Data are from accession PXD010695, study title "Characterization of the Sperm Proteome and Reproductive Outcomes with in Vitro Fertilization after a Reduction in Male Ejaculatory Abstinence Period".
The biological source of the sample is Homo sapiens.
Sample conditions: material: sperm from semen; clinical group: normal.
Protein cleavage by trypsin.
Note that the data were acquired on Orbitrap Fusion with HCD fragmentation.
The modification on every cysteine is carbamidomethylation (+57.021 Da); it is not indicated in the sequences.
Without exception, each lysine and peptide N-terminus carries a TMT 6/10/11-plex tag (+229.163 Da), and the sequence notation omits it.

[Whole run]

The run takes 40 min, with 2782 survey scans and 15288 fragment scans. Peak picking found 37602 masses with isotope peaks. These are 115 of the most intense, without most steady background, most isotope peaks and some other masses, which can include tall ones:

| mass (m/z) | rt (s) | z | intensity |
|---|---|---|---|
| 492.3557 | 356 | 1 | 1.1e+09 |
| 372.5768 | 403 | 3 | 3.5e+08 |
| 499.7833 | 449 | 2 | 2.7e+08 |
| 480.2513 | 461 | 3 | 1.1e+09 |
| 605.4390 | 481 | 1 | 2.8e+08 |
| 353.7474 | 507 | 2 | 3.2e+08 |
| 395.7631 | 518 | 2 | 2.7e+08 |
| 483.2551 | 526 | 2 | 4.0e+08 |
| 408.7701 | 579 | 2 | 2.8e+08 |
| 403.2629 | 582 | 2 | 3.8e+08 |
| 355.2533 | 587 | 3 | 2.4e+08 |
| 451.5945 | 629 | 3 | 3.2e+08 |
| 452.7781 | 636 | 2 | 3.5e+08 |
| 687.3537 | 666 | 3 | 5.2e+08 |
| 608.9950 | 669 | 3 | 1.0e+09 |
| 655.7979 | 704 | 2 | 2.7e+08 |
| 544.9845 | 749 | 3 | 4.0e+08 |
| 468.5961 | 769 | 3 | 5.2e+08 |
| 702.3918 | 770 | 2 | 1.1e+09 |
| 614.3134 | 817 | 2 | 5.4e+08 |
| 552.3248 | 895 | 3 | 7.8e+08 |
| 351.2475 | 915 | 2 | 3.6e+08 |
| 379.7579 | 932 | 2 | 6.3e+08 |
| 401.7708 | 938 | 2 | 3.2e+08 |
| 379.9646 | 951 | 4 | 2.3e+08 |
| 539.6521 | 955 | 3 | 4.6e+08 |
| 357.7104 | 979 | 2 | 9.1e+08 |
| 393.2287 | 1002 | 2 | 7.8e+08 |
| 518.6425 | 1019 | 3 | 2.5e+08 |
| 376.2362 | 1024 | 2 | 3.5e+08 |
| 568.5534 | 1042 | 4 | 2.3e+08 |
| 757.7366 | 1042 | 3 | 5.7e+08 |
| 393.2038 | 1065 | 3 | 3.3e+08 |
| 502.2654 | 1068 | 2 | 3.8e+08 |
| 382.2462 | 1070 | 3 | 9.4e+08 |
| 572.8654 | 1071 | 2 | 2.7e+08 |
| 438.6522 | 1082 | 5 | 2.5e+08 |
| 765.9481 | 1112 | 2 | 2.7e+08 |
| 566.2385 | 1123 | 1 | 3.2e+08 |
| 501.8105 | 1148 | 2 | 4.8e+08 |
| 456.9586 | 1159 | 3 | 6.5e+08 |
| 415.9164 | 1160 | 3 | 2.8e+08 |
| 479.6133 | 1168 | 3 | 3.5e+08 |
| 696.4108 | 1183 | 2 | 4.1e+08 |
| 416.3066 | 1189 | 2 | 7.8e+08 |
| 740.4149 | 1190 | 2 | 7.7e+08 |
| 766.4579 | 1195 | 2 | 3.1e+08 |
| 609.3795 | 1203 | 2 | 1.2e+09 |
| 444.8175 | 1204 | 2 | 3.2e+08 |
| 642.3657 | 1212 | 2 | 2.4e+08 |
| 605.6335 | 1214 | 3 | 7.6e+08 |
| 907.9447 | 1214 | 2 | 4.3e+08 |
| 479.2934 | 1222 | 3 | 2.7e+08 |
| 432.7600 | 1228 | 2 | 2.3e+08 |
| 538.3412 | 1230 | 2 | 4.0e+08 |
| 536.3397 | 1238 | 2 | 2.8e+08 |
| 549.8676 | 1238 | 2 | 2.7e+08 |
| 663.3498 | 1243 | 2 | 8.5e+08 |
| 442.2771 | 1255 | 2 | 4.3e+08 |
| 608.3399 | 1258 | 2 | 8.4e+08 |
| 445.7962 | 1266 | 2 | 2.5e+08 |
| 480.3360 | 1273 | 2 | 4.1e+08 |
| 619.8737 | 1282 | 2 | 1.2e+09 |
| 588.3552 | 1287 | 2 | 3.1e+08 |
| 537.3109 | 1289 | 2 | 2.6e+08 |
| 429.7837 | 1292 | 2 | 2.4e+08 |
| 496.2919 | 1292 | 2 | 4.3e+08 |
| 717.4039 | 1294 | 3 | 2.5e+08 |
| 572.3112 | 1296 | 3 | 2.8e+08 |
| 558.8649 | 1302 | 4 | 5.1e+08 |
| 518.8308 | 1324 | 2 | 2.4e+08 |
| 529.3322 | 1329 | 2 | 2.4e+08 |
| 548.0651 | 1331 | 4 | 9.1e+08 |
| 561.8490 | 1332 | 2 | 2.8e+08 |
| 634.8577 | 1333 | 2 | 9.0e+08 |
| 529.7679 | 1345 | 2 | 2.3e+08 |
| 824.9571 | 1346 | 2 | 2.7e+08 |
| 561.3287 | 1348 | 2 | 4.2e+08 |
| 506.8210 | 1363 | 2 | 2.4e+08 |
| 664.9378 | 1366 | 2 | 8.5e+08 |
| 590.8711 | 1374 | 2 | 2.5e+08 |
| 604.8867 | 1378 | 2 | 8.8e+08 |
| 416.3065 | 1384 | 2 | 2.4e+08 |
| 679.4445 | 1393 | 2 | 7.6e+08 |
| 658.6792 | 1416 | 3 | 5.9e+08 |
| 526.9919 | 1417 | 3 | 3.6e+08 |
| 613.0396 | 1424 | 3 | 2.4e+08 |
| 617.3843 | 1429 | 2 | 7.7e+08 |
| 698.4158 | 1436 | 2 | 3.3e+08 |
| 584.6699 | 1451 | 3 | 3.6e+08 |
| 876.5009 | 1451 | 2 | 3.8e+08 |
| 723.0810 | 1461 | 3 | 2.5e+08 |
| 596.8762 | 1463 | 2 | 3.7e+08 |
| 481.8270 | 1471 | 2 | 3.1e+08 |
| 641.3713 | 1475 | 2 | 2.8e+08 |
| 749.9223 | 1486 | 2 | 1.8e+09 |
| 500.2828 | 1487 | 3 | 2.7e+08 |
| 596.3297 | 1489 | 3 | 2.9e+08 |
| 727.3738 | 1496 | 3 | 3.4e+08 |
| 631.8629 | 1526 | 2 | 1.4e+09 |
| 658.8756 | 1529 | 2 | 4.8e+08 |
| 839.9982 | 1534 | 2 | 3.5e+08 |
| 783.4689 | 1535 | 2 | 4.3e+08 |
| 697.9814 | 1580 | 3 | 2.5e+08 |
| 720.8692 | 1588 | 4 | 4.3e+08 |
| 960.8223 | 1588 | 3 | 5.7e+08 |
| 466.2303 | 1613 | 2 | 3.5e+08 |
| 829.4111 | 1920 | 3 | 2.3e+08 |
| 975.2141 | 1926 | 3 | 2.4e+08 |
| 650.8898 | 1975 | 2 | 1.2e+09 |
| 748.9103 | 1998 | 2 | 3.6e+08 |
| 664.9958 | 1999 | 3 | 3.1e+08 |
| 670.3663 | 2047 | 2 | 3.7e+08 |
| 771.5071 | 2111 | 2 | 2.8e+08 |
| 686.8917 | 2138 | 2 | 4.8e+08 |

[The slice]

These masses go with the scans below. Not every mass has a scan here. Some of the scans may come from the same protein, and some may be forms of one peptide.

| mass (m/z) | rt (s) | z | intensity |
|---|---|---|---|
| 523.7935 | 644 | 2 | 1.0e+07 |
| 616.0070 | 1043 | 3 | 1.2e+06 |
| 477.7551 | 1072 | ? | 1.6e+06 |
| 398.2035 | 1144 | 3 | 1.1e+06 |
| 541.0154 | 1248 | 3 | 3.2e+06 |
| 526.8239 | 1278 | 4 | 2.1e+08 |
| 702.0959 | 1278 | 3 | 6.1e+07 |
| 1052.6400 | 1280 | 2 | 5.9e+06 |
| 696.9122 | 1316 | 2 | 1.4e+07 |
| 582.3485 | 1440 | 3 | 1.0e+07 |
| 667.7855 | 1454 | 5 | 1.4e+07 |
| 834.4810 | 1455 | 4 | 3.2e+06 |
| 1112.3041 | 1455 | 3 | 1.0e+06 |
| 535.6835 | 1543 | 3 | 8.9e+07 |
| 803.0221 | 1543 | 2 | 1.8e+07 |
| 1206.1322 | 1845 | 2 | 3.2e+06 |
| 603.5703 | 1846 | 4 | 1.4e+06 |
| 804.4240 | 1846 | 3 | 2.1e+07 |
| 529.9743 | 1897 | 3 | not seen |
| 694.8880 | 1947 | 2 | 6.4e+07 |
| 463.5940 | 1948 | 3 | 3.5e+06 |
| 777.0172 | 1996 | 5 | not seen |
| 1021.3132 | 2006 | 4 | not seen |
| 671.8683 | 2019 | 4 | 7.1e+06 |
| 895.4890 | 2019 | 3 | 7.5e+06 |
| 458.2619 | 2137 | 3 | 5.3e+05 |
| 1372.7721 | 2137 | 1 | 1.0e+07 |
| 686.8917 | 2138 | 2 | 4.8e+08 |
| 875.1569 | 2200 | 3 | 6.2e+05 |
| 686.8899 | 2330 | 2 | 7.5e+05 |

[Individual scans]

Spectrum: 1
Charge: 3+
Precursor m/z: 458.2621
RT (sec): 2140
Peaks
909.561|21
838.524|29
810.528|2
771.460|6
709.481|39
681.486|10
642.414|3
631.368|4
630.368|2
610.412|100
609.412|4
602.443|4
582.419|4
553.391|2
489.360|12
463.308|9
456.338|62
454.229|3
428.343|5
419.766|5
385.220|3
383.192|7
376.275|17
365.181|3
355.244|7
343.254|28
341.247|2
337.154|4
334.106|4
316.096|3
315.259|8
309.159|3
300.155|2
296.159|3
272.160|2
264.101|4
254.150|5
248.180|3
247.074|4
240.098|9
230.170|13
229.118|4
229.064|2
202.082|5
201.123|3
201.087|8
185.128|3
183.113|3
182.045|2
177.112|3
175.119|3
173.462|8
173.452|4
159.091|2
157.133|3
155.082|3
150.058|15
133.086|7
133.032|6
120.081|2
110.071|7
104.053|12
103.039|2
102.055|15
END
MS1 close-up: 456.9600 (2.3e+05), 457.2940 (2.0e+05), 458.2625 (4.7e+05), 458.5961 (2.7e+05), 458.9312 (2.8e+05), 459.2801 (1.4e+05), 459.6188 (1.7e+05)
Leading candidate: ILPGVEALSNM - near certain
Ions assigned: y1 = 150.058 | y2 = 264.101 | b1 = 343.254 | b2 = 456.338 | b3 = 553.391 | b4 = 610.412 | b5 = 709.481 | b6 = 838.524 | b7 = 909.561 | y2-NH3 = 247.074 | y3-NH3 = 334.106 | a1 = 315.259 | a2 = 428.343 | a4 = 582.419 | a5 = 681.486 | a6 = 810.528 | int. PG = 155.082 | int. AL-CO = 157.133 | int. LS-H2O = 183.113 | int. AL = 185.128 | int. EA = 201.087 | int. LS = 201.123 | int. SN = 202.082 | int. VE = 229.118 | int. PGV = 254.150 | int. ALS = 272.160 | int. VEA = 300.155 | int. PGVE = 383.192 | int. PGVEA = 454.229 | imm(E) = 102.055 | imm(M) = 104.053 | whole tag = 230.170

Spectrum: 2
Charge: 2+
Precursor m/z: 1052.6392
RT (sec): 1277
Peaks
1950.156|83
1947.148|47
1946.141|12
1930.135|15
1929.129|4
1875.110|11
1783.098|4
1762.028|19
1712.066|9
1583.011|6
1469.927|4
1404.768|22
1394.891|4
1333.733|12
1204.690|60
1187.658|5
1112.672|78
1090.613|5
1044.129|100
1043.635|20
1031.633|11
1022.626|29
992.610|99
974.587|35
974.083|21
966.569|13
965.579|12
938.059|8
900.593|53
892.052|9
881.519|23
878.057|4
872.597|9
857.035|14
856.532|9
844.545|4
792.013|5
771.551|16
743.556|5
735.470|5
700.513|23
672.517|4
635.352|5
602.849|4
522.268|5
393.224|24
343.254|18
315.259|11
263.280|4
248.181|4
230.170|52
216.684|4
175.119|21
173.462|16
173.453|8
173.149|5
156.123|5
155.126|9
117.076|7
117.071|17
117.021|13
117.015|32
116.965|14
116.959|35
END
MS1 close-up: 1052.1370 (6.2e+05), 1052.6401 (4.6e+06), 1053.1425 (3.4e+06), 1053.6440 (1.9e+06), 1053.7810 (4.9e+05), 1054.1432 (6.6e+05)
Leading candidate: IKAEPDKIEAFR - near certain
Ions assigned: y1 = 175.119 | y3 = 393.224 | y4 = 522.268 | y5 = 635.352 | y6 = 992.610 | y8 = 1204.690 | y8^2 = 602.849 | y9 = 1333.733 | y10 = 1404.768 | y11 = 1762.028 | y11^2 = 881.519 | b1 = 343.254 | b2 = 700.513 | b3 = 771.551 | b4 = 900.593 | b6 = 1112.672 | b7 = 1469.927 | b7^2 = 735.470 | b8 = 1583.011 | b8^2 = 792.013 | b9 = 1712.066 | b9^2 = 856.532 | b10 = 1783.098 | b10^2 = 892.052 | b11^2 = 965.579 | y7-NH3 = 1090.613 | y8-NH3 = 1187.658 | a1 = 315.259 | a2 = 672.517 | a3 = 743.556 | a4 = 872.597 | precursor-H2O^2 = 1043.635 | precursor-NH3^2 = 1044.129 | whole tag = 230.170 | b9^2 isotope = 857.035

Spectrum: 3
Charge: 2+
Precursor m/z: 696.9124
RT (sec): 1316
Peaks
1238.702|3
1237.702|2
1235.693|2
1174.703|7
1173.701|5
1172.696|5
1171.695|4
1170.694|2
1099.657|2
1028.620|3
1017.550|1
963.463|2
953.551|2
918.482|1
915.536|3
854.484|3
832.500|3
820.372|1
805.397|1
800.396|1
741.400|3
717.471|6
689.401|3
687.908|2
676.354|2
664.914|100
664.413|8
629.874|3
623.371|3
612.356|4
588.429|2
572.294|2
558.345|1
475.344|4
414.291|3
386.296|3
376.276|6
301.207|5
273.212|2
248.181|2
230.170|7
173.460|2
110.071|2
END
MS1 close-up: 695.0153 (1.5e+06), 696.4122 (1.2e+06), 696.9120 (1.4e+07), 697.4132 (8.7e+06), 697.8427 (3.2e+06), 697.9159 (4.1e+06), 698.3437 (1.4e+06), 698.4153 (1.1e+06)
Leading candidate: ALM[Oxidation]DEIVK - near certain
Ions assigned: y1 = 376.276 | y2 = 475.344 | y3 = 588.429 | y4 = 717.471 | y5 = 832.500 | b1 = 301.207 | b2 = 414.291 | b4 = 676.354 | b5 = 805.397 | b6 = 918.482 | b7 = 1017.550 | y6-CH4SO = 915.536 | y7-CH4SO = 1028.620 | b4-CH4SO = 612.356 | b5-CH4SO = 741.400 | b6-CH4SO = 854.484 | b7-CH4SO = 953.551 | a1 = 273.212 | a2 = 386.296 | precursor-CH4SO^2 = 664.914 | precursor-H2O^2 = 687.908 | whole tag = 230.170

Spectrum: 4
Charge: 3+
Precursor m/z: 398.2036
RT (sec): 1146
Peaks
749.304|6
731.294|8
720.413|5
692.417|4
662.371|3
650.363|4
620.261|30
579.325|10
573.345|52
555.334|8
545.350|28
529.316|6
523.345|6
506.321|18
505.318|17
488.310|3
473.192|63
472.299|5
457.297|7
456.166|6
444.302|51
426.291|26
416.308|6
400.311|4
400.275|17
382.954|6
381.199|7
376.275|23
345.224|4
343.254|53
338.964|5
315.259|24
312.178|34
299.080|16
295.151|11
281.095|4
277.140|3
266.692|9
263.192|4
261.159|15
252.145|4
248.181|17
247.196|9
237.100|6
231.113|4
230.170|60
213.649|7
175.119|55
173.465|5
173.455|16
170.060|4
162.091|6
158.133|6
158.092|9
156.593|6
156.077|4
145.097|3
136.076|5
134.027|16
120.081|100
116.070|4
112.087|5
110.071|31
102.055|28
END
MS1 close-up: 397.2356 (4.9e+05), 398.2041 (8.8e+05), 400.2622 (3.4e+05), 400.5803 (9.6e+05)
Leading candidate: not identified

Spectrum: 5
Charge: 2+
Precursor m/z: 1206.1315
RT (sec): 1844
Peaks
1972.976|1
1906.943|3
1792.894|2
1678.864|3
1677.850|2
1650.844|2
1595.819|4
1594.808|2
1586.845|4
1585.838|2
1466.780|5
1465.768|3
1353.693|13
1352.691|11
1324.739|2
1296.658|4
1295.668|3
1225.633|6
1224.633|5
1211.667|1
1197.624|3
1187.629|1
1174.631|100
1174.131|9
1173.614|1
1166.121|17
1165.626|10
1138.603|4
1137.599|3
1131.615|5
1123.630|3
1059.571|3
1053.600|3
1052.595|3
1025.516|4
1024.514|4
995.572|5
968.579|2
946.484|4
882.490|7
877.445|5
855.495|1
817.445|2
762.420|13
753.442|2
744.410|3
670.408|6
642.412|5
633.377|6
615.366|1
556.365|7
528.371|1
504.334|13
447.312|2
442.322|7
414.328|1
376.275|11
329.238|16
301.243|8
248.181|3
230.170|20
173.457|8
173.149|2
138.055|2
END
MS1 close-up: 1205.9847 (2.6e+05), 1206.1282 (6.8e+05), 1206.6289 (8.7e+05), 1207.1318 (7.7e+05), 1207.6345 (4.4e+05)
Leading candidate: VLNNM[Oxidation]EIGASLFDEEGAK - near certain
Ions assigned: y1 = 376.275 | y2 = 447.312 | y3 = 504.334 | y4 = 633.377 | y5 = 762.420 | y6 = 877.445 | y7 = 1024.514 | y8 = 1137.599 | y9 = 1224.633 | y10 = 1295.668 | y11 = 1352.691 | y12 = 1465.768 | y13 = 1594.808 | b1 = 329.238 | b2 = 442.322 | b3 = 556.365 | b4 = 670.408 | b5 = 817.445 | b6 = 946.484 | b7 = 1059.571 | b9 = 1187.629 | y4-H2O = 615.366 | y5-H2O = 744.410 | y14-CH4SO = 1677.850 | b5-CH4SO = 753.442 | b6-CH4SO = 882.490 | b7-CH4SO = 995.572 | b8-CH4SO = 1052.595 | b9-CH4SO = 1123.630 | b13-CH4SO = 1585.838 | a1 = 301.243 | a2 = 414.328 | a3 = 528.371 | a4 = 642.412 | precursor-CH4SO^2 = 1174.131 | precursor-NH3^2 = 1197.624 | whole tag = 230.170 | y7 isotope = 1025.516 | b8-CH4SO isotope = 1053.600 | y8 isotope = 1138.603 | y9 isotope = 1225.633 | y11 isotope = 1353.693 | y12 isotope = 1466.780 | y14-CH4SO isotope = 1678.864

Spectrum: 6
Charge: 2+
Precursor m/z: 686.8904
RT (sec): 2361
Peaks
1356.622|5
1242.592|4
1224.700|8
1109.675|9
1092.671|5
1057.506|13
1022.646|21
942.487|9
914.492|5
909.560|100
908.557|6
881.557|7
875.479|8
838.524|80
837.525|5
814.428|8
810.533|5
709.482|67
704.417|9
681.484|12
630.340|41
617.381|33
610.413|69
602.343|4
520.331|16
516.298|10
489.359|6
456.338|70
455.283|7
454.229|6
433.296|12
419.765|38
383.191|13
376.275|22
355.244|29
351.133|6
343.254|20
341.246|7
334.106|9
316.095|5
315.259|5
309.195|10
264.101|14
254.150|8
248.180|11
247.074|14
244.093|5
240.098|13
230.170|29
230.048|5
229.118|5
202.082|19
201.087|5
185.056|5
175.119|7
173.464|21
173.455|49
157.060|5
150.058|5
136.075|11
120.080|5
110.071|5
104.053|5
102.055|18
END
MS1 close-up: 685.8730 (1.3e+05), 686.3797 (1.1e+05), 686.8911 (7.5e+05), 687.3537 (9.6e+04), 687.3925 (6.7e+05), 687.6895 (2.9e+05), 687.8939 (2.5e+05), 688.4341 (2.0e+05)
Same neutral mass as scan 1, in a different charge state, but 4 min later. The peaks in common include that scan's b1, b2, b4, b5, b6, b7, y1 and y2.
Leading candidate: ILPGVEALSNM - near certain
Ions assigned: y1 = 150.058 | y2 = 264.101 | y3 = 351.133 | b1 = 343.254 | b2 = 456.338 | b4 = 610.413 | b5 = 709.482 | b6 = 838.524 | b7 = 909.560 | b8 = 1022.646 | b9 = 1109.675 | y2-NH3 = 247.074 | y3-NH3 = 334.106 | a1 = 315.259 | a5 = 681.484 | a6 = 810.533 | int. EA = 201.087 | int. SN = 202.082 | int. VE = 229.118 | int. PGV = 254.150 | int. PGVE = 383.191 | int. PGVEA = 454.229 | imm(E) = 102.055 | imm(M) = 104.053 | whole tag = 230.170

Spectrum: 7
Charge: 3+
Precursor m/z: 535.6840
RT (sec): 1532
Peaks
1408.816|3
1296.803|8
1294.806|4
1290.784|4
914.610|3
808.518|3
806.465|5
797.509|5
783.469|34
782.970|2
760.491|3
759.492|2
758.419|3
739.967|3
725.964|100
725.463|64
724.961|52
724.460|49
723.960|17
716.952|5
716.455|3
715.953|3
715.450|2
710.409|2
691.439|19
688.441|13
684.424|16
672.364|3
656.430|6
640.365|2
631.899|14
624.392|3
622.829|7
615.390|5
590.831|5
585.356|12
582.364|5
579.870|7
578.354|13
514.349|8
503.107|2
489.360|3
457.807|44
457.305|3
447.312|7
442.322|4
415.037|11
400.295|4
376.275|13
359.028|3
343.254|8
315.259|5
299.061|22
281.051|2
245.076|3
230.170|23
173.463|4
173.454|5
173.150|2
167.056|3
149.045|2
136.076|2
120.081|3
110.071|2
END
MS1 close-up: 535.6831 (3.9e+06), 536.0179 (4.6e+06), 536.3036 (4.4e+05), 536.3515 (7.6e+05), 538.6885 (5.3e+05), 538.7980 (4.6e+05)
Leading candidate: IVKDIMAK - near certain
Ions assigned: y1 = 376.275 | y2 = 447.312 | y3 = 578.354 | y4 = 691.439 | y5 = 806.465 | y6^2 = 582.364 | y7^2 = 631.899 | b1 = 343.254 | b2 = 442.322 | b3^2 = 400.295 | b4 = 914.610 | b4^2 = 457.807 | b5^2 = 514.349 | b6^2 = 579.870 | b7^2 = 615.390 | a1 = 315.259 | whole tag = 230.170

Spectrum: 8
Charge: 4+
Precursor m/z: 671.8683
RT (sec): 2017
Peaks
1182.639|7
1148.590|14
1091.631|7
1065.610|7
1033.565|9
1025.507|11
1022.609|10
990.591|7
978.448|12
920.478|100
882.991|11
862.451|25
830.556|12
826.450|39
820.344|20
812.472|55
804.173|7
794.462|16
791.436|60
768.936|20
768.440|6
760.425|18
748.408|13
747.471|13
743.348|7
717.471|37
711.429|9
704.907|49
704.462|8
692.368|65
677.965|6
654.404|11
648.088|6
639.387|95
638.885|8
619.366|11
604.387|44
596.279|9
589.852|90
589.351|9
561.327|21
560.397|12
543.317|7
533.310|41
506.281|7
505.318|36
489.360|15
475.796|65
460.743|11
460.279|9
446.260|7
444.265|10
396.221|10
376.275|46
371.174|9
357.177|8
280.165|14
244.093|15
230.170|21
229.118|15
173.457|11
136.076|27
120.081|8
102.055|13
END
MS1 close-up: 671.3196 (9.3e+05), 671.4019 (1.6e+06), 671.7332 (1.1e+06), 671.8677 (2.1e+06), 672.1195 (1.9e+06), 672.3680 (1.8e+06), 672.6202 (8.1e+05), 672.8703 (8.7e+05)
Leading candidate: MVTMVEIDQMVIDGCKK - near certain
Ions assigned: y1 = 376.275 | y4^2 = 475.796 | y5 = 1065.610 | y5^2 = 533.310 | y6^2 = 589.852 | y7^2 = 639.387 | y8^2 = 704.907 | y9^2 = 768.936 | y10^2 = 826.450 | y11^2 = 882.991 | b2 = 460.279 | b3 = 561.327 | b4 = 692.368 | b5 = 791.436 | b6 = 920.478 | b7 = 1033.565 | b8 = 1148.590 | y9-NH3^2 = 760.425 | b3-H2O = 543.317 | int. VE = 229.118 | int. DQ = 244.093 | int. IDQ = 357.177 | imm(E) = 102.055 | whole tag = 230.170
Likely also present: DVPLGTPLCIIVEK, 3+, precursor 671.40. Ions: b2 = 444.265 | y2 = 505.318 | y3 = 604.387 | b4 = 654.404 | b5 = 711.429 | y4 = 717.471 | b6 = 812.472 | y5 = 830.556 | y6 = 990.591 | b8 = 1022.609 | b9 = 1182.639

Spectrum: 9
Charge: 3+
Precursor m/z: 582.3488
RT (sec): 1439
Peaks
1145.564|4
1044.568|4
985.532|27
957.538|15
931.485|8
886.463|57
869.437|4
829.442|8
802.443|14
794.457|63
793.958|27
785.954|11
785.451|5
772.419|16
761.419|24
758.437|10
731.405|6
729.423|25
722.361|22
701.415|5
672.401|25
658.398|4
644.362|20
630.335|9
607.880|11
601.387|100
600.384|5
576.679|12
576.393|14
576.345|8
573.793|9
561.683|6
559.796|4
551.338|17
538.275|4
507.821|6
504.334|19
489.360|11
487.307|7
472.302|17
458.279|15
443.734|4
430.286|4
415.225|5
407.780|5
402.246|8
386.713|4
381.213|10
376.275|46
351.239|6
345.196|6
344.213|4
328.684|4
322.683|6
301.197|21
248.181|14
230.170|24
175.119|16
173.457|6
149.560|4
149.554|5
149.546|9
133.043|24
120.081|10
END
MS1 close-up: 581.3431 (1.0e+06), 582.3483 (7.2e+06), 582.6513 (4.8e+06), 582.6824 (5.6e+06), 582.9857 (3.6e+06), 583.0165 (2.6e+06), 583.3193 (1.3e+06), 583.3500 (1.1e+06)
Leading candidate: NKLEASIENLR - near certain
Ions assigned: y1 = 175.119 | y3 = 402.246 | y6 = 731.405 | y7 = 802.443 | y8 = 931.485 | y9 = 1044.568 | y10^2 = 701.415 | b1 = 344.213 | b2^2 = 351.239 | b3^2 = 407.780 | b4^2 = 472.302 | b5^2 = 507.821 | b6^2 = 551.338 | b7^2 = 607.880 | b8^2 = 672.401 | b9^2 = 729.423 | precursor-H2O^3 = 576.345 | precursor-NH3^3 = 576.679 | whole tag = 230.170

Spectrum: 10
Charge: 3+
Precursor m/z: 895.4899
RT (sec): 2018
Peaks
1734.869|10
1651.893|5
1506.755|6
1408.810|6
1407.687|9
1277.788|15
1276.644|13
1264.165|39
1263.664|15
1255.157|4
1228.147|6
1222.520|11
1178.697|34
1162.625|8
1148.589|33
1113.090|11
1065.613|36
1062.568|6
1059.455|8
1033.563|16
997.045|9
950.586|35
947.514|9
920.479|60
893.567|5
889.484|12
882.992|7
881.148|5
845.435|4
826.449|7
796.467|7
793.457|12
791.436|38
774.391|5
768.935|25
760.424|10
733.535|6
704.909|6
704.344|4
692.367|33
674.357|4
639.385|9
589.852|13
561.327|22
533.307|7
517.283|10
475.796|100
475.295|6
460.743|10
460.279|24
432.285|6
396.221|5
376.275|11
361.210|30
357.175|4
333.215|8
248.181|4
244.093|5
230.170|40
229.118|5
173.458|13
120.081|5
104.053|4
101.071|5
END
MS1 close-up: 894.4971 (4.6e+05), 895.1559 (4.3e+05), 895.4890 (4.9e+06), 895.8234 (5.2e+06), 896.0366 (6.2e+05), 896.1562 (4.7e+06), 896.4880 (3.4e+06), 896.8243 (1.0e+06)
The same neutral mass as scan 8, in a different charge state and at about the same time. Recurring here: scan 8's y5, y5^2, y6^2, y7^2, y8^2, y9^2, y10^2 and y11^2.
Leading candidate: MVTMVEIDQMVIDGCKK - near certain
Ions assigned: y1 = 376.275 | y2 = 733.535 | y3 = 893.567 | y4 = 950.586 | y4^2 = 475.796 | y5 = 1065.613 | y5^2 = 533.307 | y6 = 1178.697 | y6^2 = 589.852 | y7^2 = 639.385 | y8 = 1408.810 | y8^2 = 704.909 | y9^2 = 768.935 | y10 = 1651.893 | y10^2 = 826.449 | y11^2 = 882.992 | y12^2 = 947.514 | y13^2 = 997.045 | y14^2 = 1062.568 | y15^2 = 1113.090 | y16^2 = 1162.625 | b1 = 361.210 | b2 = 460.279 | b3 = 561.327 | b4 = 692.367 | b5 = 791.436 | b6 = 920.479 | b7 = 1033.563 | b8 = 1148.589 | b9 = 1276.644 | b10 = 1407.687 | b11 = 1506.755 | b13 = 1734.869 | y9-NH3^2 = 760.424 | b4-H2O = 674.357 | a1 = 333.215 | a2 = 432.285 | precursor-H2O^3 = 889.484 | int. VE = 229.118 | int. DQ = 244.093 | int. IDQ = 357.175 | imm(Q) = 101.071 | imm(M) = 104.053 | whole tag = 230.170

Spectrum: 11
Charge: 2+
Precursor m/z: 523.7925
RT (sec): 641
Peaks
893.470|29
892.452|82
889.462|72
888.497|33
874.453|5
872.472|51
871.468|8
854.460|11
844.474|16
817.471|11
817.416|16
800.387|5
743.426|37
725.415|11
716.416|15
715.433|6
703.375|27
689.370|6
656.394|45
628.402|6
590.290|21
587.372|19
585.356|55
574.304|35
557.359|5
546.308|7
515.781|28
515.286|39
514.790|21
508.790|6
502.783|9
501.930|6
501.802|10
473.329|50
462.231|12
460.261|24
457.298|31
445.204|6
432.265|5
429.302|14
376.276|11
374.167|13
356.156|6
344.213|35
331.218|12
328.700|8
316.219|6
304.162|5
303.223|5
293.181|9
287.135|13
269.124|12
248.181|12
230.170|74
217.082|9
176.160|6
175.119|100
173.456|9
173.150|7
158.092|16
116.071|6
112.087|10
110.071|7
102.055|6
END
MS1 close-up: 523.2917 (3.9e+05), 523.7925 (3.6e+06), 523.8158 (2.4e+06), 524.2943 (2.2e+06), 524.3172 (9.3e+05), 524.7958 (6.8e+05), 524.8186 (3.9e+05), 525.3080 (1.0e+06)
Leading candidate: NIQASER - near certain
Ions assigned: y1 = 175.119 | y2 = 304.162 | y4 = 462.231 | y5 = 590.290 | y6 = 703.375 | b1 = 344.213 | b2 = 457.298 | b3 = 585.356 | b4 = 656.394 | b5 = 743.426 | b6 = 872.472 | y1-NH3 = 158.092 | y2-NH3 = 287.135 | y3-NH3 = 374.167 | y4-NH3 = 445.204 | b5-H2O = 725.415 | b6-H2O = 854.460 | a1 = 316.219 | a2 = 429.302 | a3 = 557.359 | a4 = 628.402 | a5 = 715.433 | a6 = 844.474 | precursor-H2O^2 = 514.790 | int. SE = 217.082 | imm(E) = 102.055 | imm(R-NH3) = 112.087 | whole tag = 230.170

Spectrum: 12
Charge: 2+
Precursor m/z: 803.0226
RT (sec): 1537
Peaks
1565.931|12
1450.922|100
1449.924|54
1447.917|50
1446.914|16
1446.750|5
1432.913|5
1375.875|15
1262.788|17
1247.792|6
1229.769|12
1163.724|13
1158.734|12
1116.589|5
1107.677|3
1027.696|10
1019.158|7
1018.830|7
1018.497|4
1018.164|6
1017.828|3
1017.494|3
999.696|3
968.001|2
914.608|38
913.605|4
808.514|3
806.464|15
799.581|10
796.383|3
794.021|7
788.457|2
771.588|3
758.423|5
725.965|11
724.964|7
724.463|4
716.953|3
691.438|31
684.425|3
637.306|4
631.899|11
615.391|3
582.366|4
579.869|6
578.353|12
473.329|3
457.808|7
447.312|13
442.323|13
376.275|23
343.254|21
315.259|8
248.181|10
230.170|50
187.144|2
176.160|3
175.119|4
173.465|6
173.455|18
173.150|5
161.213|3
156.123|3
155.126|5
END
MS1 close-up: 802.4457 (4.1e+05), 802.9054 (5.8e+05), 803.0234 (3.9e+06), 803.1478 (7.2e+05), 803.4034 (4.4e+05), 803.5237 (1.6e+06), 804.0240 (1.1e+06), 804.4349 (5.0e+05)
Same neutral mass as scan 7, in a different charge state and at about the same time. Shared peaks include scan 7's b7^2, y1, y2, y3, y4, y5, y6^2 and y7^2.
Leading candidate: IVKDIMAK - near certain
Ions assigned: y1 = 376.275 | y2 = 447.312 | y3 = 578.353 | y4 = 691.438 | y5 = 806.464 | y6 = 1163.724 | y6^2 = 582.366 | y7 = 1262.788 | y7^2 = 631.899 | b1 = 343.254 | b2 = 442.323 | b3 = 799.581 | b4 = 914.608 | b4^2 = 457.808 | b5 = 1027.696 | b6 = 1158.734 | b6^2 = 579.869 | b7 = 1229.769 | b7^2 = 615.391 | y5-H2O = 788.457 | a1 = 315.259 | a3 = 771.588 | a5 = 999.696 | precursor-H2O^2 = 794.021 | whole tag = 230.170

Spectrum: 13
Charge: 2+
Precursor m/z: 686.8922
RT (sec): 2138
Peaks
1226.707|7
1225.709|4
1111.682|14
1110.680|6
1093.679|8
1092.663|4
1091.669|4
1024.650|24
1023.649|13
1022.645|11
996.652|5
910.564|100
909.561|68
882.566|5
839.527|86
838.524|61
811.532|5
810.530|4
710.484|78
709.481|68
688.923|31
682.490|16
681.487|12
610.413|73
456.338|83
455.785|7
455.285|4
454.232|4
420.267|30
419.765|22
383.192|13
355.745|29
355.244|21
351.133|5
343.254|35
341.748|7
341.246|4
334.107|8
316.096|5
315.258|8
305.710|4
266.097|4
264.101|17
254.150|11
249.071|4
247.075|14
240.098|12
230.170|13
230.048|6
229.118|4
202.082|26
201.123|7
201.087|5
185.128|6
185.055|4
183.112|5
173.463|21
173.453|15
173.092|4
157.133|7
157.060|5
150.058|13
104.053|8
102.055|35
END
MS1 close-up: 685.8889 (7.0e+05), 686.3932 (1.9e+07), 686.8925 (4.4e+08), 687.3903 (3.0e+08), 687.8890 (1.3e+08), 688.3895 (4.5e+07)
Same precursor as scan 6, but 4 min earlier. Recurring here: that scan's b4, b5, b6, b7, b8, y1, y2 and y3.
Leading candidate: ILPGVEALSNM - near certain
Ions assigned: y1 = 150.058 | y2 = 264.101 | y3 = 351.133 | b1 = 343.254 | b2 = 456.338 | b4 = 610.413 | b5 = 709.481 | b6 = 838.524 | b7 = 909.561 | b8 = 1022.645 | y2-NH3 = 247.075 | y3-NH3 = 334.107 | b9-H2O = 1091.669 | a1 = 315.258 | a5 = 681.487 | a6 = 810.530 | int. PGV = 254.150 | int. PGVE = 383.192 | int. PGVEA = 454.232 | imm(E) = 102.055 | imm(M) = 104.053 | whole tag = 230.170 | b8 isotope = 1023.649 | b9-H2O isotope = 1092.663

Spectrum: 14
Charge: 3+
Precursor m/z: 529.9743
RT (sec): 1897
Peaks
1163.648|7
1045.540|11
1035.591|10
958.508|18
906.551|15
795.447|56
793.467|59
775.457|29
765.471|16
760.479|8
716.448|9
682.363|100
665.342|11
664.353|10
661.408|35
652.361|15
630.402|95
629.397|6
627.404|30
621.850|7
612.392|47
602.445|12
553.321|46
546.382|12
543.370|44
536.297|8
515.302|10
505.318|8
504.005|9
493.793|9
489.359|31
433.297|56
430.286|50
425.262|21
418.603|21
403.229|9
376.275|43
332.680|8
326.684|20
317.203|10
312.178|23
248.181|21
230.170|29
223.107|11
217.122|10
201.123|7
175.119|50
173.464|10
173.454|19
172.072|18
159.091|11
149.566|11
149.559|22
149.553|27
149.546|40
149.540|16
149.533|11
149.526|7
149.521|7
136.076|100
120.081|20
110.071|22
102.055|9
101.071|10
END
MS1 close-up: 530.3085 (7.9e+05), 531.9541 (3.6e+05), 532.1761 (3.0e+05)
Leading candidate: SLISYLEQIHR - near certain
Ions assigned: y1 = 175.119 | y2 = 312.178 | y3 = 425.262 | y4 = 553.321 | y5 = 682.363 | y6 = 795.447 | y7 = 958.508 | y8 = 1045.540 | b1 = 317.203 | b2 = 430.286 | b3 = 543.370 | b4 = 630.402 | b5 = 793.467 | b6 = 906.551 | b7 = 1035.591 | b8 = 1163.648 | y4-NH3 = 536.297 | y5-H2O = 664.353 | y5-NH3 = 665.342 | y5-H2O^2 = 332.680 | b4-H2O = 612.392 | b5-H2O = 775.457 | a5 = 765.471 | int. IS = 201.123 | imm(Q) = 101.071 | imm(E) = 102.055 | imm(H) = 110.071 | imm(Y) = 136.076 | whole tag = 230.170

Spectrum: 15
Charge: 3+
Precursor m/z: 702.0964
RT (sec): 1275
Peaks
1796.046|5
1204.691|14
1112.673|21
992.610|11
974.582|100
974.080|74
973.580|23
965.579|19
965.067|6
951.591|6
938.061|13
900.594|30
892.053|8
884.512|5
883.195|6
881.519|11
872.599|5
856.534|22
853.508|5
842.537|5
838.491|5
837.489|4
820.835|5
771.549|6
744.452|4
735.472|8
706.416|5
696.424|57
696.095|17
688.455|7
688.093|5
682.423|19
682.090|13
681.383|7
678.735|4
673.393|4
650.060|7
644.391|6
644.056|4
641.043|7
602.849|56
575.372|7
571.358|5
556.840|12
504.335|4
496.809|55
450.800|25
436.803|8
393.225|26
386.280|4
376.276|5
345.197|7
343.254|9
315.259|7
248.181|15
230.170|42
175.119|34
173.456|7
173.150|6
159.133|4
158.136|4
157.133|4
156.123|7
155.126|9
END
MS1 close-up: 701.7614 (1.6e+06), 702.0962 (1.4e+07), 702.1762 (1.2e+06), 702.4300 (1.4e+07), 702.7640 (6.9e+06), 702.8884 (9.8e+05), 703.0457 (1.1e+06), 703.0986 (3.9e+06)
The same neutral mass as scan 2, at another charge and at about the same time. Shared peaks include that scan's b10^2, b11^2, y1, y3, y6, y8, y8^2 and y11^2.
Leading candidate: IKAEPDKIEAFR - near certain
Ions assigned: y1 = 175.119 | y3 = 393.225 | y6 = 992.610 | y6^2 = 496.809 | y8 = 1204.691 | y8^2 = 602.849 | y11^2 = 881.519 | b1 = 343.254 | b3 = 771.549 | b3^2 = 386.280 | b4 = 900.594 | b4^2 = 450.800 | b6 = 1112.673 | b6^2 = 556.840 | b7^2 = 735.472 | b9^2 = 856.534 | b10^2 = 892.053 | b11^2 = 965.579 | a1 = 315.259 | a4 = 872.599 | precursor-H2O^3 = 696.095 | precursor-NH3^3 = 696.424 | whole tag = 230.170

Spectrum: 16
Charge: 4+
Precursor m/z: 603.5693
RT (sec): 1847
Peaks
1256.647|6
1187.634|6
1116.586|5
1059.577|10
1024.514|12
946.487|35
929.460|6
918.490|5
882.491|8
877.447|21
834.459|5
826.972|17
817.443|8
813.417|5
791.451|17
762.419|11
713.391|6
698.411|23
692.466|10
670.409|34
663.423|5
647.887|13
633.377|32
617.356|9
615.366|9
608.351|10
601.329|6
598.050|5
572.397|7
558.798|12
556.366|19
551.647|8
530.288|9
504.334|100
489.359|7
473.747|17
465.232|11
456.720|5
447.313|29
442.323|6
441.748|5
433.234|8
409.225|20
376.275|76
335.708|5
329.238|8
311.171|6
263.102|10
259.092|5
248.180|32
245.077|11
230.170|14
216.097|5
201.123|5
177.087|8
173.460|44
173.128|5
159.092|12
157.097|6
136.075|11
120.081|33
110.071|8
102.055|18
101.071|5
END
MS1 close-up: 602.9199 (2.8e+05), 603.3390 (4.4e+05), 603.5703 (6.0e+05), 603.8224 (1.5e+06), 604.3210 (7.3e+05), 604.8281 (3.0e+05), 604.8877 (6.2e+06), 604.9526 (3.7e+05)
The same neutral mass as scan 5, in a different charge state and at about the same time. Recurring here: that scan's b9, y1, y2, y3, y4, y5, y6 and y7.
Leading candidate: VLNNM[Oxidation]EIGASLFDEEGAK - near certain
Ions assigned: y1 = 376.275 | y2 = 447.313 | y3 = 504.334 | y4 = 633.377 | y5 = 762.419 | y6 = 877.447 | y7 = 1024.514 | b1 = 329.238 | b2 = 442.323 | b3 = 556.366 | b4 = 670.409 | b5 = 817.443 | b6 = 946.487 | b7 = 1059.577 | b8 = 1116.586 | b9 = 1187.634 | y4-H2O = 615.366 | b6-CH4SO = 882.491 | b6-NH3 = 929.460 | b10-H2O = 1256.647 | a6 = 918.490 | int. SL-CO = 173.128 | int. SL = 201.123 | int. GAS = 216.097 | int. DE = 245.077 | int. EE = 259.092 | int. FD = 263.102 | imm(E) = 102.055 | imm(F) = 120.081 | whole tag = 230.170

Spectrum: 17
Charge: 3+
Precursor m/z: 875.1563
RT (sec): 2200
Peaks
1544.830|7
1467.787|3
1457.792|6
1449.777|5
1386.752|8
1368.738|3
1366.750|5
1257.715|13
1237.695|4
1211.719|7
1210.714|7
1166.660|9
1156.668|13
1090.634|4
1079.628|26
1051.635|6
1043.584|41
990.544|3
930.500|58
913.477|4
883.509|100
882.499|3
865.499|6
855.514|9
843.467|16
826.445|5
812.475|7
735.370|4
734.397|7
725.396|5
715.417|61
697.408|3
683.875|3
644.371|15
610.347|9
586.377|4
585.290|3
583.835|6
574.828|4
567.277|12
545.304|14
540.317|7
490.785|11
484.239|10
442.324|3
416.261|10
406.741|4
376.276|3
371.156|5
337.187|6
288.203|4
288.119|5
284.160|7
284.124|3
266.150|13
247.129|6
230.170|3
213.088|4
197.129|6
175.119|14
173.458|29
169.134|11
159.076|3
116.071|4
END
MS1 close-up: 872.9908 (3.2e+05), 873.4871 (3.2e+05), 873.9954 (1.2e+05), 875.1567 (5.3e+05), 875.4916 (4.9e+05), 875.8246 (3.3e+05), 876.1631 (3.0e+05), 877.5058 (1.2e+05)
Leading candidate: VLGSEPAPVSAETLLSQAVEQLR - very likely; VLGSEPAPVSAETLLSAQVEQLR - long shot
Ions assigned (top candidate): y1 = 175.119 | y2 = 288.203 | y3 = 416.261 | y4 = 545.304 | y5 = 644.371 | y7 = 843.467 | y8 = 930.500 | y9 = 1043.584 | y10 = 1156.668 | y11 = 1257.715 | y12 = 1386.752 | y13 = 1457.792 | y14 = 1544.830 | b2 = 442.324 | b4 = 586.377 | b5 = 715.417 | b6 = 812.475 | b7 = 883.509 | b9 = 1079.628 | b10 = 1166.660 | b11 = 1237.695 | b12 = 1366.750 | b13 = 1467.787 | y7-NH3 = 826.445 | y8-NH3 = 913.477 | y12-H2O = 1368.738 | b5-H2O = 697.408 | b7-H2O = 865.499 | b13-H2O = 1449.777 | a7 = 855.514 | a9 = 1051.635 | int. SA = 159.076 | int. PV-CO = 169.134 | int. PV = 197.129 | int. PAP = 266.150 | int. PVS = 284.160 | int. SAE = 288.119 | int. GSEP = 371.156 | int. PVSAE = 484.239 | int. PVSAET = 585.290 | whole tag = 230.170

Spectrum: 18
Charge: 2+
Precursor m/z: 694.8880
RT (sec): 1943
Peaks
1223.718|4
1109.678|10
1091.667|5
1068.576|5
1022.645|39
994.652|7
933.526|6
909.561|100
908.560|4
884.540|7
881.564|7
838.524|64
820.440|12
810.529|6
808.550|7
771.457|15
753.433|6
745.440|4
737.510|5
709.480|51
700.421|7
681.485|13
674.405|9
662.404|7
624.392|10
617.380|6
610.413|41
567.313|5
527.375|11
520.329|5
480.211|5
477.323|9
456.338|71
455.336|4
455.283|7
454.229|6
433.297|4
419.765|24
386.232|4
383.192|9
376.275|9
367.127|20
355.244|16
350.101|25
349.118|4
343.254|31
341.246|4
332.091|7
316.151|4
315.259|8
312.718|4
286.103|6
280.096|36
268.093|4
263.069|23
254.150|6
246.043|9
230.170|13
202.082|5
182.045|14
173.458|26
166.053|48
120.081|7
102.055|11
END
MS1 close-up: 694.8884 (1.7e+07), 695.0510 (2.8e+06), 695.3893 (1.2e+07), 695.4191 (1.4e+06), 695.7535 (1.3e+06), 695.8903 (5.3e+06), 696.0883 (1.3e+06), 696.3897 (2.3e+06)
Relative to scan 13, the neutral mass is about 15.99 Da heavier. Shared peaks include scan 13's b1, b2, b4, b5, b6, b7 and b8. Moved by the same mass: scan 13's y1 to 166.053, y2 to 280.096, y3 to 367.127.
Leading candidate: ILPGVEALSNM[Oxidation] - near certain
Ions assigned: y1 = 166.053 | y2 = 280.096 | y3 = 367.127 | y4 = 480.211 | b1 = 343.254 | b2 = 456.338 | b4 = 610.413 | b5 = 709.480 | b6 = 838.524 | b7 = 909.561 | b8 = 1022.645 | b9 = 1109.678 | b10 = 1223.718 | y2-NH3 = 263.069 | y3-H2O = 349.118 | y3-NH3 = 350.101 | b9-H2O = 1091.667 | a1 = 315.259 | a5 = 681.485 | a6 = 810.529 | a7 = 881.564 | a8 = 994.652 | int. SN = 202.082 | int. PGV = 254.150 | int. PGVE = 383.192 | int. PGVEA = 454.229 | int. PGVEAL = 567.313 | imm(E) = 102.055 | whole tag = 230.170

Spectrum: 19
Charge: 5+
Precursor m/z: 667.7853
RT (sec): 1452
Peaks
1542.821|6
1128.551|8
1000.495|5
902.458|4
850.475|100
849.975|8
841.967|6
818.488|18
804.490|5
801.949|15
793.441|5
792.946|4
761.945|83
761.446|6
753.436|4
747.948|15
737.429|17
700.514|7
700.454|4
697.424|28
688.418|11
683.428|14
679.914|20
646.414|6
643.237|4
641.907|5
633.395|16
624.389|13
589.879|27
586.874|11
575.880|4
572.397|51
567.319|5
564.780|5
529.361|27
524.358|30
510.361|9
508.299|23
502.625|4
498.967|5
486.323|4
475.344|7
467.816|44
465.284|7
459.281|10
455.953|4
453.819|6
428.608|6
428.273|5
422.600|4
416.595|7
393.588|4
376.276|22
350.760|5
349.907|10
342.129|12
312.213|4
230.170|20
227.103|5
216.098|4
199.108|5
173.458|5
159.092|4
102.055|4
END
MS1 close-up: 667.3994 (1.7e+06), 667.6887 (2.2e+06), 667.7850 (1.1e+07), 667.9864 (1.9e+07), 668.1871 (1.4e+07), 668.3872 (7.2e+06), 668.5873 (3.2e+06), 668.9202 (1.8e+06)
Leading candidate: IKPHLMSQELPEDWDKQPVK - near certain
Ions assigned: y1 = 376.276 | y2 = 475.344 | y3 = 572.397 | y4 = 700.454 | y5^2 = 529.361 | y6^2 = 586.874 | y7^2 = 679.914 | y8^2 = 737.429 | y9^2 = 801.949 | y10^2 = 850.475 | y10^3 = 567.319 | b2 = 700.514 | b2^2 = 350.760 | b4^2 = 467.816 | b4^3 = 312.213 | b5^2 = 524.358 | b5^3 = 349.907 | b6^2 = 589.879 | b6^3 = 393.588 | b7^2 = 633.395 | b7^3 = 422.600 | b8^2 = 697.424 | b8^3 = 465.284 | b9^2 = 761.945 | b9^3 = 508.299 | b10^2 = 818.488 | y4-NH3 = 683.428 | y9-H2O^2 = 792.946 | y9-NH3^2 = 793.441 | y10-NH3^2 = 841.967 | b7-H2O^2 = 624.389 | b8-H2O^2 = 688.418 | b9-NH3^2 = 753.436 | int. PE-CO = 199.108 | int. SQ = 216.098 | int. PE = 227.103 | int. PED = 342.129 | int. KQ = 486.323 | int. PEDWD = 643.237 | int. PEDWDK = 1000.495 | imm(E) = 102.055 | imm(W) = 159.092 | whole tag = 230.170

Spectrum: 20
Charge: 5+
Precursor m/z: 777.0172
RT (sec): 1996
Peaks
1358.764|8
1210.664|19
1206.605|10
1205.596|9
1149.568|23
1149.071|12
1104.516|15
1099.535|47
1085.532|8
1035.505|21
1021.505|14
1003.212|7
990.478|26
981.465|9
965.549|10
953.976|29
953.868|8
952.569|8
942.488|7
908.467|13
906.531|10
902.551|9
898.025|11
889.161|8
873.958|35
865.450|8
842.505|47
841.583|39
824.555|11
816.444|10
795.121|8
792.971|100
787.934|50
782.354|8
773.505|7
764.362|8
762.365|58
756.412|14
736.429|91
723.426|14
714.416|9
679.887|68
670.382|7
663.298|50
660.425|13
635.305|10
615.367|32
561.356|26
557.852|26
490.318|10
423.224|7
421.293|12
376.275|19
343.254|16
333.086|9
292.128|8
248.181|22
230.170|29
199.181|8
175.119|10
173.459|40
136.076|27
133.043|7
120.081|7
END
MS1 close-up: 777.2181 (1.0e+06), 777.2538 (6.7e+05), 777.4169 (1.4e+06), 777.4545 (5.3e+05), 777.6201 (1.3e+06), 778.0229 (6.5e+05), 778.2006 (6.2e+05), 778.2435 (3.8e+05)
Leading candidate: TCGDVLDNLKGDCYQVLIEDCIPVLKR - near certain
Ions assigned: y1 = 175.119 | y5 = 841.583 | y5^2 = 421.293 | y7^2 = 557.852 | y8^2 = 615.367 | y9 = 1358.764 | y9^2 = 679.887 | y10^2 = 736.429 | y11^2 = 792.971 | y12^2 = 842.505 | y13^2 = 906.531 | b4 = 663.298 | b5 = 762.365 | b7 = 990.478 | b8 = 1104.516 | b10^2 = 787.934 | b11^2 = 816.444 | b12^2 = 873.958 | b13^2 = 953.976 | b14^2 = 1035.505 | b15^2 = 1099.535 | b16^2 = 1149.071 | y5-NH3 = 824.555 | y13-NH3^2 = 898.025 | b12-NH3^2 = 865.450 | a4 = 635.305 | int. YQ = 292.128 | int. CGD = 333.086 | imm(C(cam)) = 133.043 | imm(Y) = 136.076 | whole tag = 230.170 | b16^2 isotope = 1149.568

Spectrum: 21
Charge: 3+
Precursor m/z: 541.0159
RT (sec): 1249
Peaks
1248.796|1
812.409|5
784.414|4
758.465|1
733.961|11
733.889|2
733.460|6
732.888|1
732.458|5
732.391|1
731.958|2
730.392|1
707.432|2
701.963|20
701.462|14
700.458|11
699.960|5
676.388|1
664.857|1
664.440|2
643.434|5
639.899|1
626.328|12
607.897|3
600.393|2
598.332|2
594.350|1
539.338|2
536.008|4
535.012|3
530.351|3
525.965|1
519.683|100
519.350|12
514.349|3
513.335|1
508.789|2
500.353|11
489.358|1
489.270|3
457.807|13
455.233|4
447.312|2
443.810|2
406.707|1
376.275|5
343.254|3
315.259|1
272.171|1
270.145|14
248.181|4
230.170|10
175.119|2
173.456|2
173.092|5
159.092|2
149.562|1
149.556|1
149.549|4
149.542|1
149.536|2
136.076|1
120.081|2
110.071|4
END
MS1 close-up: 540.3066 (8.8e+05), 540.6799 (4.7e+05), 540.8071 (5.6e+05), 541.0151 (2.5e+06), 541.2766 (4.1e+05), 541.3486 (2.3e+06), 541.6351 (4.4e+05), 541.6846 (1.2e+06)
Relative to scan 12, this peptide measures about 16.00 Da heavier. The peaks in common include that scan's b1, b4^2, y1 and y2. Moved by the same mass, divided by the ion's charge: scan 12's y3 to 594.350, y4 to 707.432, y7^2 to 639.899.
Leading candidate: IVKDIM[Oxidation]AK - very likely
Ions assigned: y1 = 376.275 | y2 = 447.312 | y3 = 594.350 | y4 = 707.432 | y7^2 = 639.899 | b1 = 343.254 | b4^2 = 457.807 | b5^2 = 514.349 | y3-CH4SO = 530.351 | y4-CH4SO = 643.434 | y5-CH4SO = 758.465 | y7-CH4SO^2 = 607.897 | a1 = 315.259 | precursor-CH4SO^3 = 519.683 | precursor-H2O^3 = 535.012 | whole tag = 230.170

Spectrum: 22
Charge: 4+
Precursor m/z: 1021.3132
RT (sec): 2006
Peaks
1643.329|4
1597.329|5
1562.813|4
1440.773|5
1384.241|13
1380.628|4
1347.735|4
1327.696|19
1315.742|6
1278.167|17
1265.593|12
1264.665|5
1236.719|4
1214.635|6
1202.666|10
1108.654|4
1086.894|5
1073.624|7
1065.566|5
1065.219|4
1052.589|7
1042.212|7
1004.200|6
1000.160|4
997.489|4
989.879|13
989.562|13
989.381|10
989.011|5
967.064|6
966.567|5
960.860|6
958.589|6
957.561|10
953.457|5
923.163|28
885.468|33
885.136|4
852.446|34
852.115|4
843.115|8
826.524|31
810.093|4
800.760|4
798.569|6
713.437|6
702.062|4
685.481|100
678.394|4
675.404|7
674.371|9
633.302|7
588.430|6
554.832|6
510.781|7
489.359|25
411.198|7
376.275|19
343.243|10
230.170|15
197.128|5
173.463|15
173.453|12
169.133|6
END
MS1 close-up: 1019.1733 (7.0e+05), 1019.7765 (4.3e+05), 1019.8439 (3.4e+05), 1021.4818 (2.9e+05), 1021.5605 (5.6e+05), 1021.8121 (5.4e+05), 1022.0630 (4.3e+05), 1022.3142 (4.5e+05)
Leading candidate: KTCGDVLDNLKGDCYQVLIEDCIPVLK - near certain
Ions assigned: y1 = 376.275 | y2 = 489.359 | y3 = 588.430 | y4 = 685.481 | y4^2 = 343.243 | y5 = 798.569 | y6 = 958.589 | y7 = 1073.624 | y8 = 1202.666 | y9 = 1315.742 | b5^2 = 510.781 | b8 = 1347.735 | b8^2 = 674.371 | b11^2 = 966.567 | b13^2 = 1052.589 | b13^3 = 702.062 | b16^2 = 1278.167 | b16^3 = 852.446 | b17^2 = 1327.696 | b17^3 = 885.468 | b18^2 = 1384.241 | b18^3 = 923.163 | b19^2 = 1440.773 | b19^3 = 960.860 | b21^2 = 1562.813 | b21^3 = 1042.212 | b11-H2O^2 = 957.561 | int. PV-CO = 169.133 | int. PV = 197.128 | whole tag = 230.170 | b11^2 isotope = 967.064

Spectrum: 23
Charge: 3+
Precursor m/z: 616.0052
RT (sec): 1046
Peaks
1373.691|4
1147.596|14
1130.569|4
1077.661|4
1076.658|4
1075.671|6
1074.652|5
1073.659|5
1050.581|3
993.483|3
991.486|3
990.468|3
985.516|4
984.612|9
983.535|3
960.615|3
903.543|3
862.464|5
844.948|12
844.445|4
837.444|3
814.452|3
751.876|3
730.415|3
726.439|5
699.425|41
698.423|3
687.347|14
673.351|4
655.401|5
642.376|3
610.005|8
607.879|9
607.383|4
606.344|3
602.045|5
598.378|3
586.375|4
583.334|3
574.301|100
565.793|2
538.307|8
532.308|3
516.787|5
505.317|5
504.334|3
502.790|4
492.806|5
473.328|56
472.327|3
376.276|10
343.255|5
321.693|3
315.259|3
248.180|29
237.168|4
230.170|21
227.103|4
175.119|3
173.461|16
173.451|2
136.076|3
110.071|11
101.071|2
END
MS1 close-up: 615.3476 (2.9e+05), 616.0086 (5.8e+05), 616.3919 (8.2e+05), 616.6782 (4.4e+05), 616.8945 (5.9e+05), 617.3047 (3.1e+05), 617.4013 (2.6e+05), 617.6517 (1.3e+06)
Leading candidate: YRPLGSEDPEPK - very likely
Ions assigned: y1 = 376.276 | y2 = 473.328 | y2^2 = 237.168 | y4 = 699.425 | y5 = 814.452 | b7^2 = 516.787 | b8 = 1147.596 | b8^2 = 574.301 | b10 = 1373.691 | b10^2 = 687.347 | b2-NH3 = 532.308 | b8-NH3 = 1130.569 | b8-NH3^2 = 565.793 | precursor-H2O^3 = 610.005 | int. PE = 227.103 | imm(Y) = 136.076 | whole tag = 230.170

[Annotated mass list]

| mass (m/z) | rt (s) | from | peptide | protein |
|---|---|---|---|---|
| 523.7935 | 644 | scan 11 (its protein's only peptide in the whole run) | NIQASER | NPR3 (rests on one peptide) |
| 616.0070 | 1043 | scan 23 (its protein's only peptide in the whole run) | YRPLGSEDPEPK | PTPRS (rests on one peptide) |
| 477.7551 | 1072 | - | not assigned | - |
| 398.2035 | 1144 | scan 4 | not assigned | - |
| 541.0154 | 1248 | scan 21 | IVKDIM[Oxidation]AK | PGK2 |
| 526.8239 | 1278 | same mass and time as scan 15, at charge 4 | IKAEPDKIEAFR | PGK2 |
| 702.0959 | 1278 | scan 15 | IKAEPDKIEAFR | PGK2 |
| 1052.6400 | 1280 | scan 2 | IKAEPDKIEAFR | PGK2 |
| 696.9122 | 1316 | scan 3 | ALM[Oxidation]DEIVK | PGK2 |
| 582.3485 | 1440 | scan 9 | NKLEASIENLR | IQGAP2 |
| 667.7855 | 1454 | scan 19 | IKPHLMSQELPEDWDKQPVK | P4HB |
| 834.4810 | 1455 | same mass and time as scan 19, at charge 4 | IKPHLMSQELPEDWDKQPVK | P4HB |
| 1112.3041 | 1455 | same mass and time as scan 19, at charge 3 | IKPHLMSQELPEDWDKQPVK | P4HB |
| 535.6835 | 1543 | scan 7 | IVKDIMAK | PGK2 |
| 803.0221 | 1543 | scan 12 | IVKDIMAK | PGK2 |
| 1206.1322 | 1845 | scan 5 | VLNNM[Oxidation]EIGASLFDEEGAK | PGK2 |
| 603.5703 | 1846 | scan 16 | VLNNM[Oxidation]EIGASLFDEEGAK | PGK2 |
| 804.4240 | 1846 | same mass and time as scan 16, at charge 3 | VLNNM[Oxidation]EIGASLFDEEGAK | PGK2 |
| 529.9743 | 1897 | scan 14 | SLISYLEQIHR | CPE |
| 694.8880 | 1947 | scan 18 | ILPGVEALSNM[Oxidation] | PGK2 |
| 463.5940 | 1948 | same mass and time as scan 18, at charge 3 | ILPGVEALSNM[Oxidation] | PGK2 |
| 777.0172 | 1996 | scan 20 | TCGDVLDNLKGDCYQVLIEDCIPVLKR | SMS |
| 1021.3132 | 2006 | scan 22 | KTCGDVLDNLKGDCYQVLIEDCIPVLK | SMS |
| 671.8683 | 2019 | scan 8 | MVTMVEIDQMVIDGCKK | SMS |
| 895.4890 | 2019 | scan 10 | MVTMVEIDQMVIDGCKK | SMS |
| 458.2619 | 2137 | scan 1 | ILPGVEALSNM | PGK2 |
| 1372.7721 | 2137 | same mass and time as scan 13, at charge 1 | ILPGVEALSNM | PGK2 |
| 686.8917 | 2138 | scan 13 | ILPGVEALSNM | PGK2 |
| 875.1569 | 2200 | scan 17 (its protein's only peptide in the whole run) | VLGSEPAPVSAETLLSQAVEQLR | PLEKHO2 (rests on one peptide) |
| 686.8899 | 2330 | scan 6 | ILPGVEALSNM | PGK2 |

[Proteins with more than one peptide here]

- Scans 1, 2, 3, 5, 6, 7, 12, 13, 15, 16, 18 and 21: 5 peptides of Phosphoglycerate kinase 2 (PGK2, P07205). These scans cover residues 140-151, 247-272, 354-361 and 407-417 of its 417 residues.
- Scans 8, 10, 20 and 22: 3 peptides of Spermine synthase (SMS, P52788). These scans cover residues 215-231 and 235-262 of its 366 residues.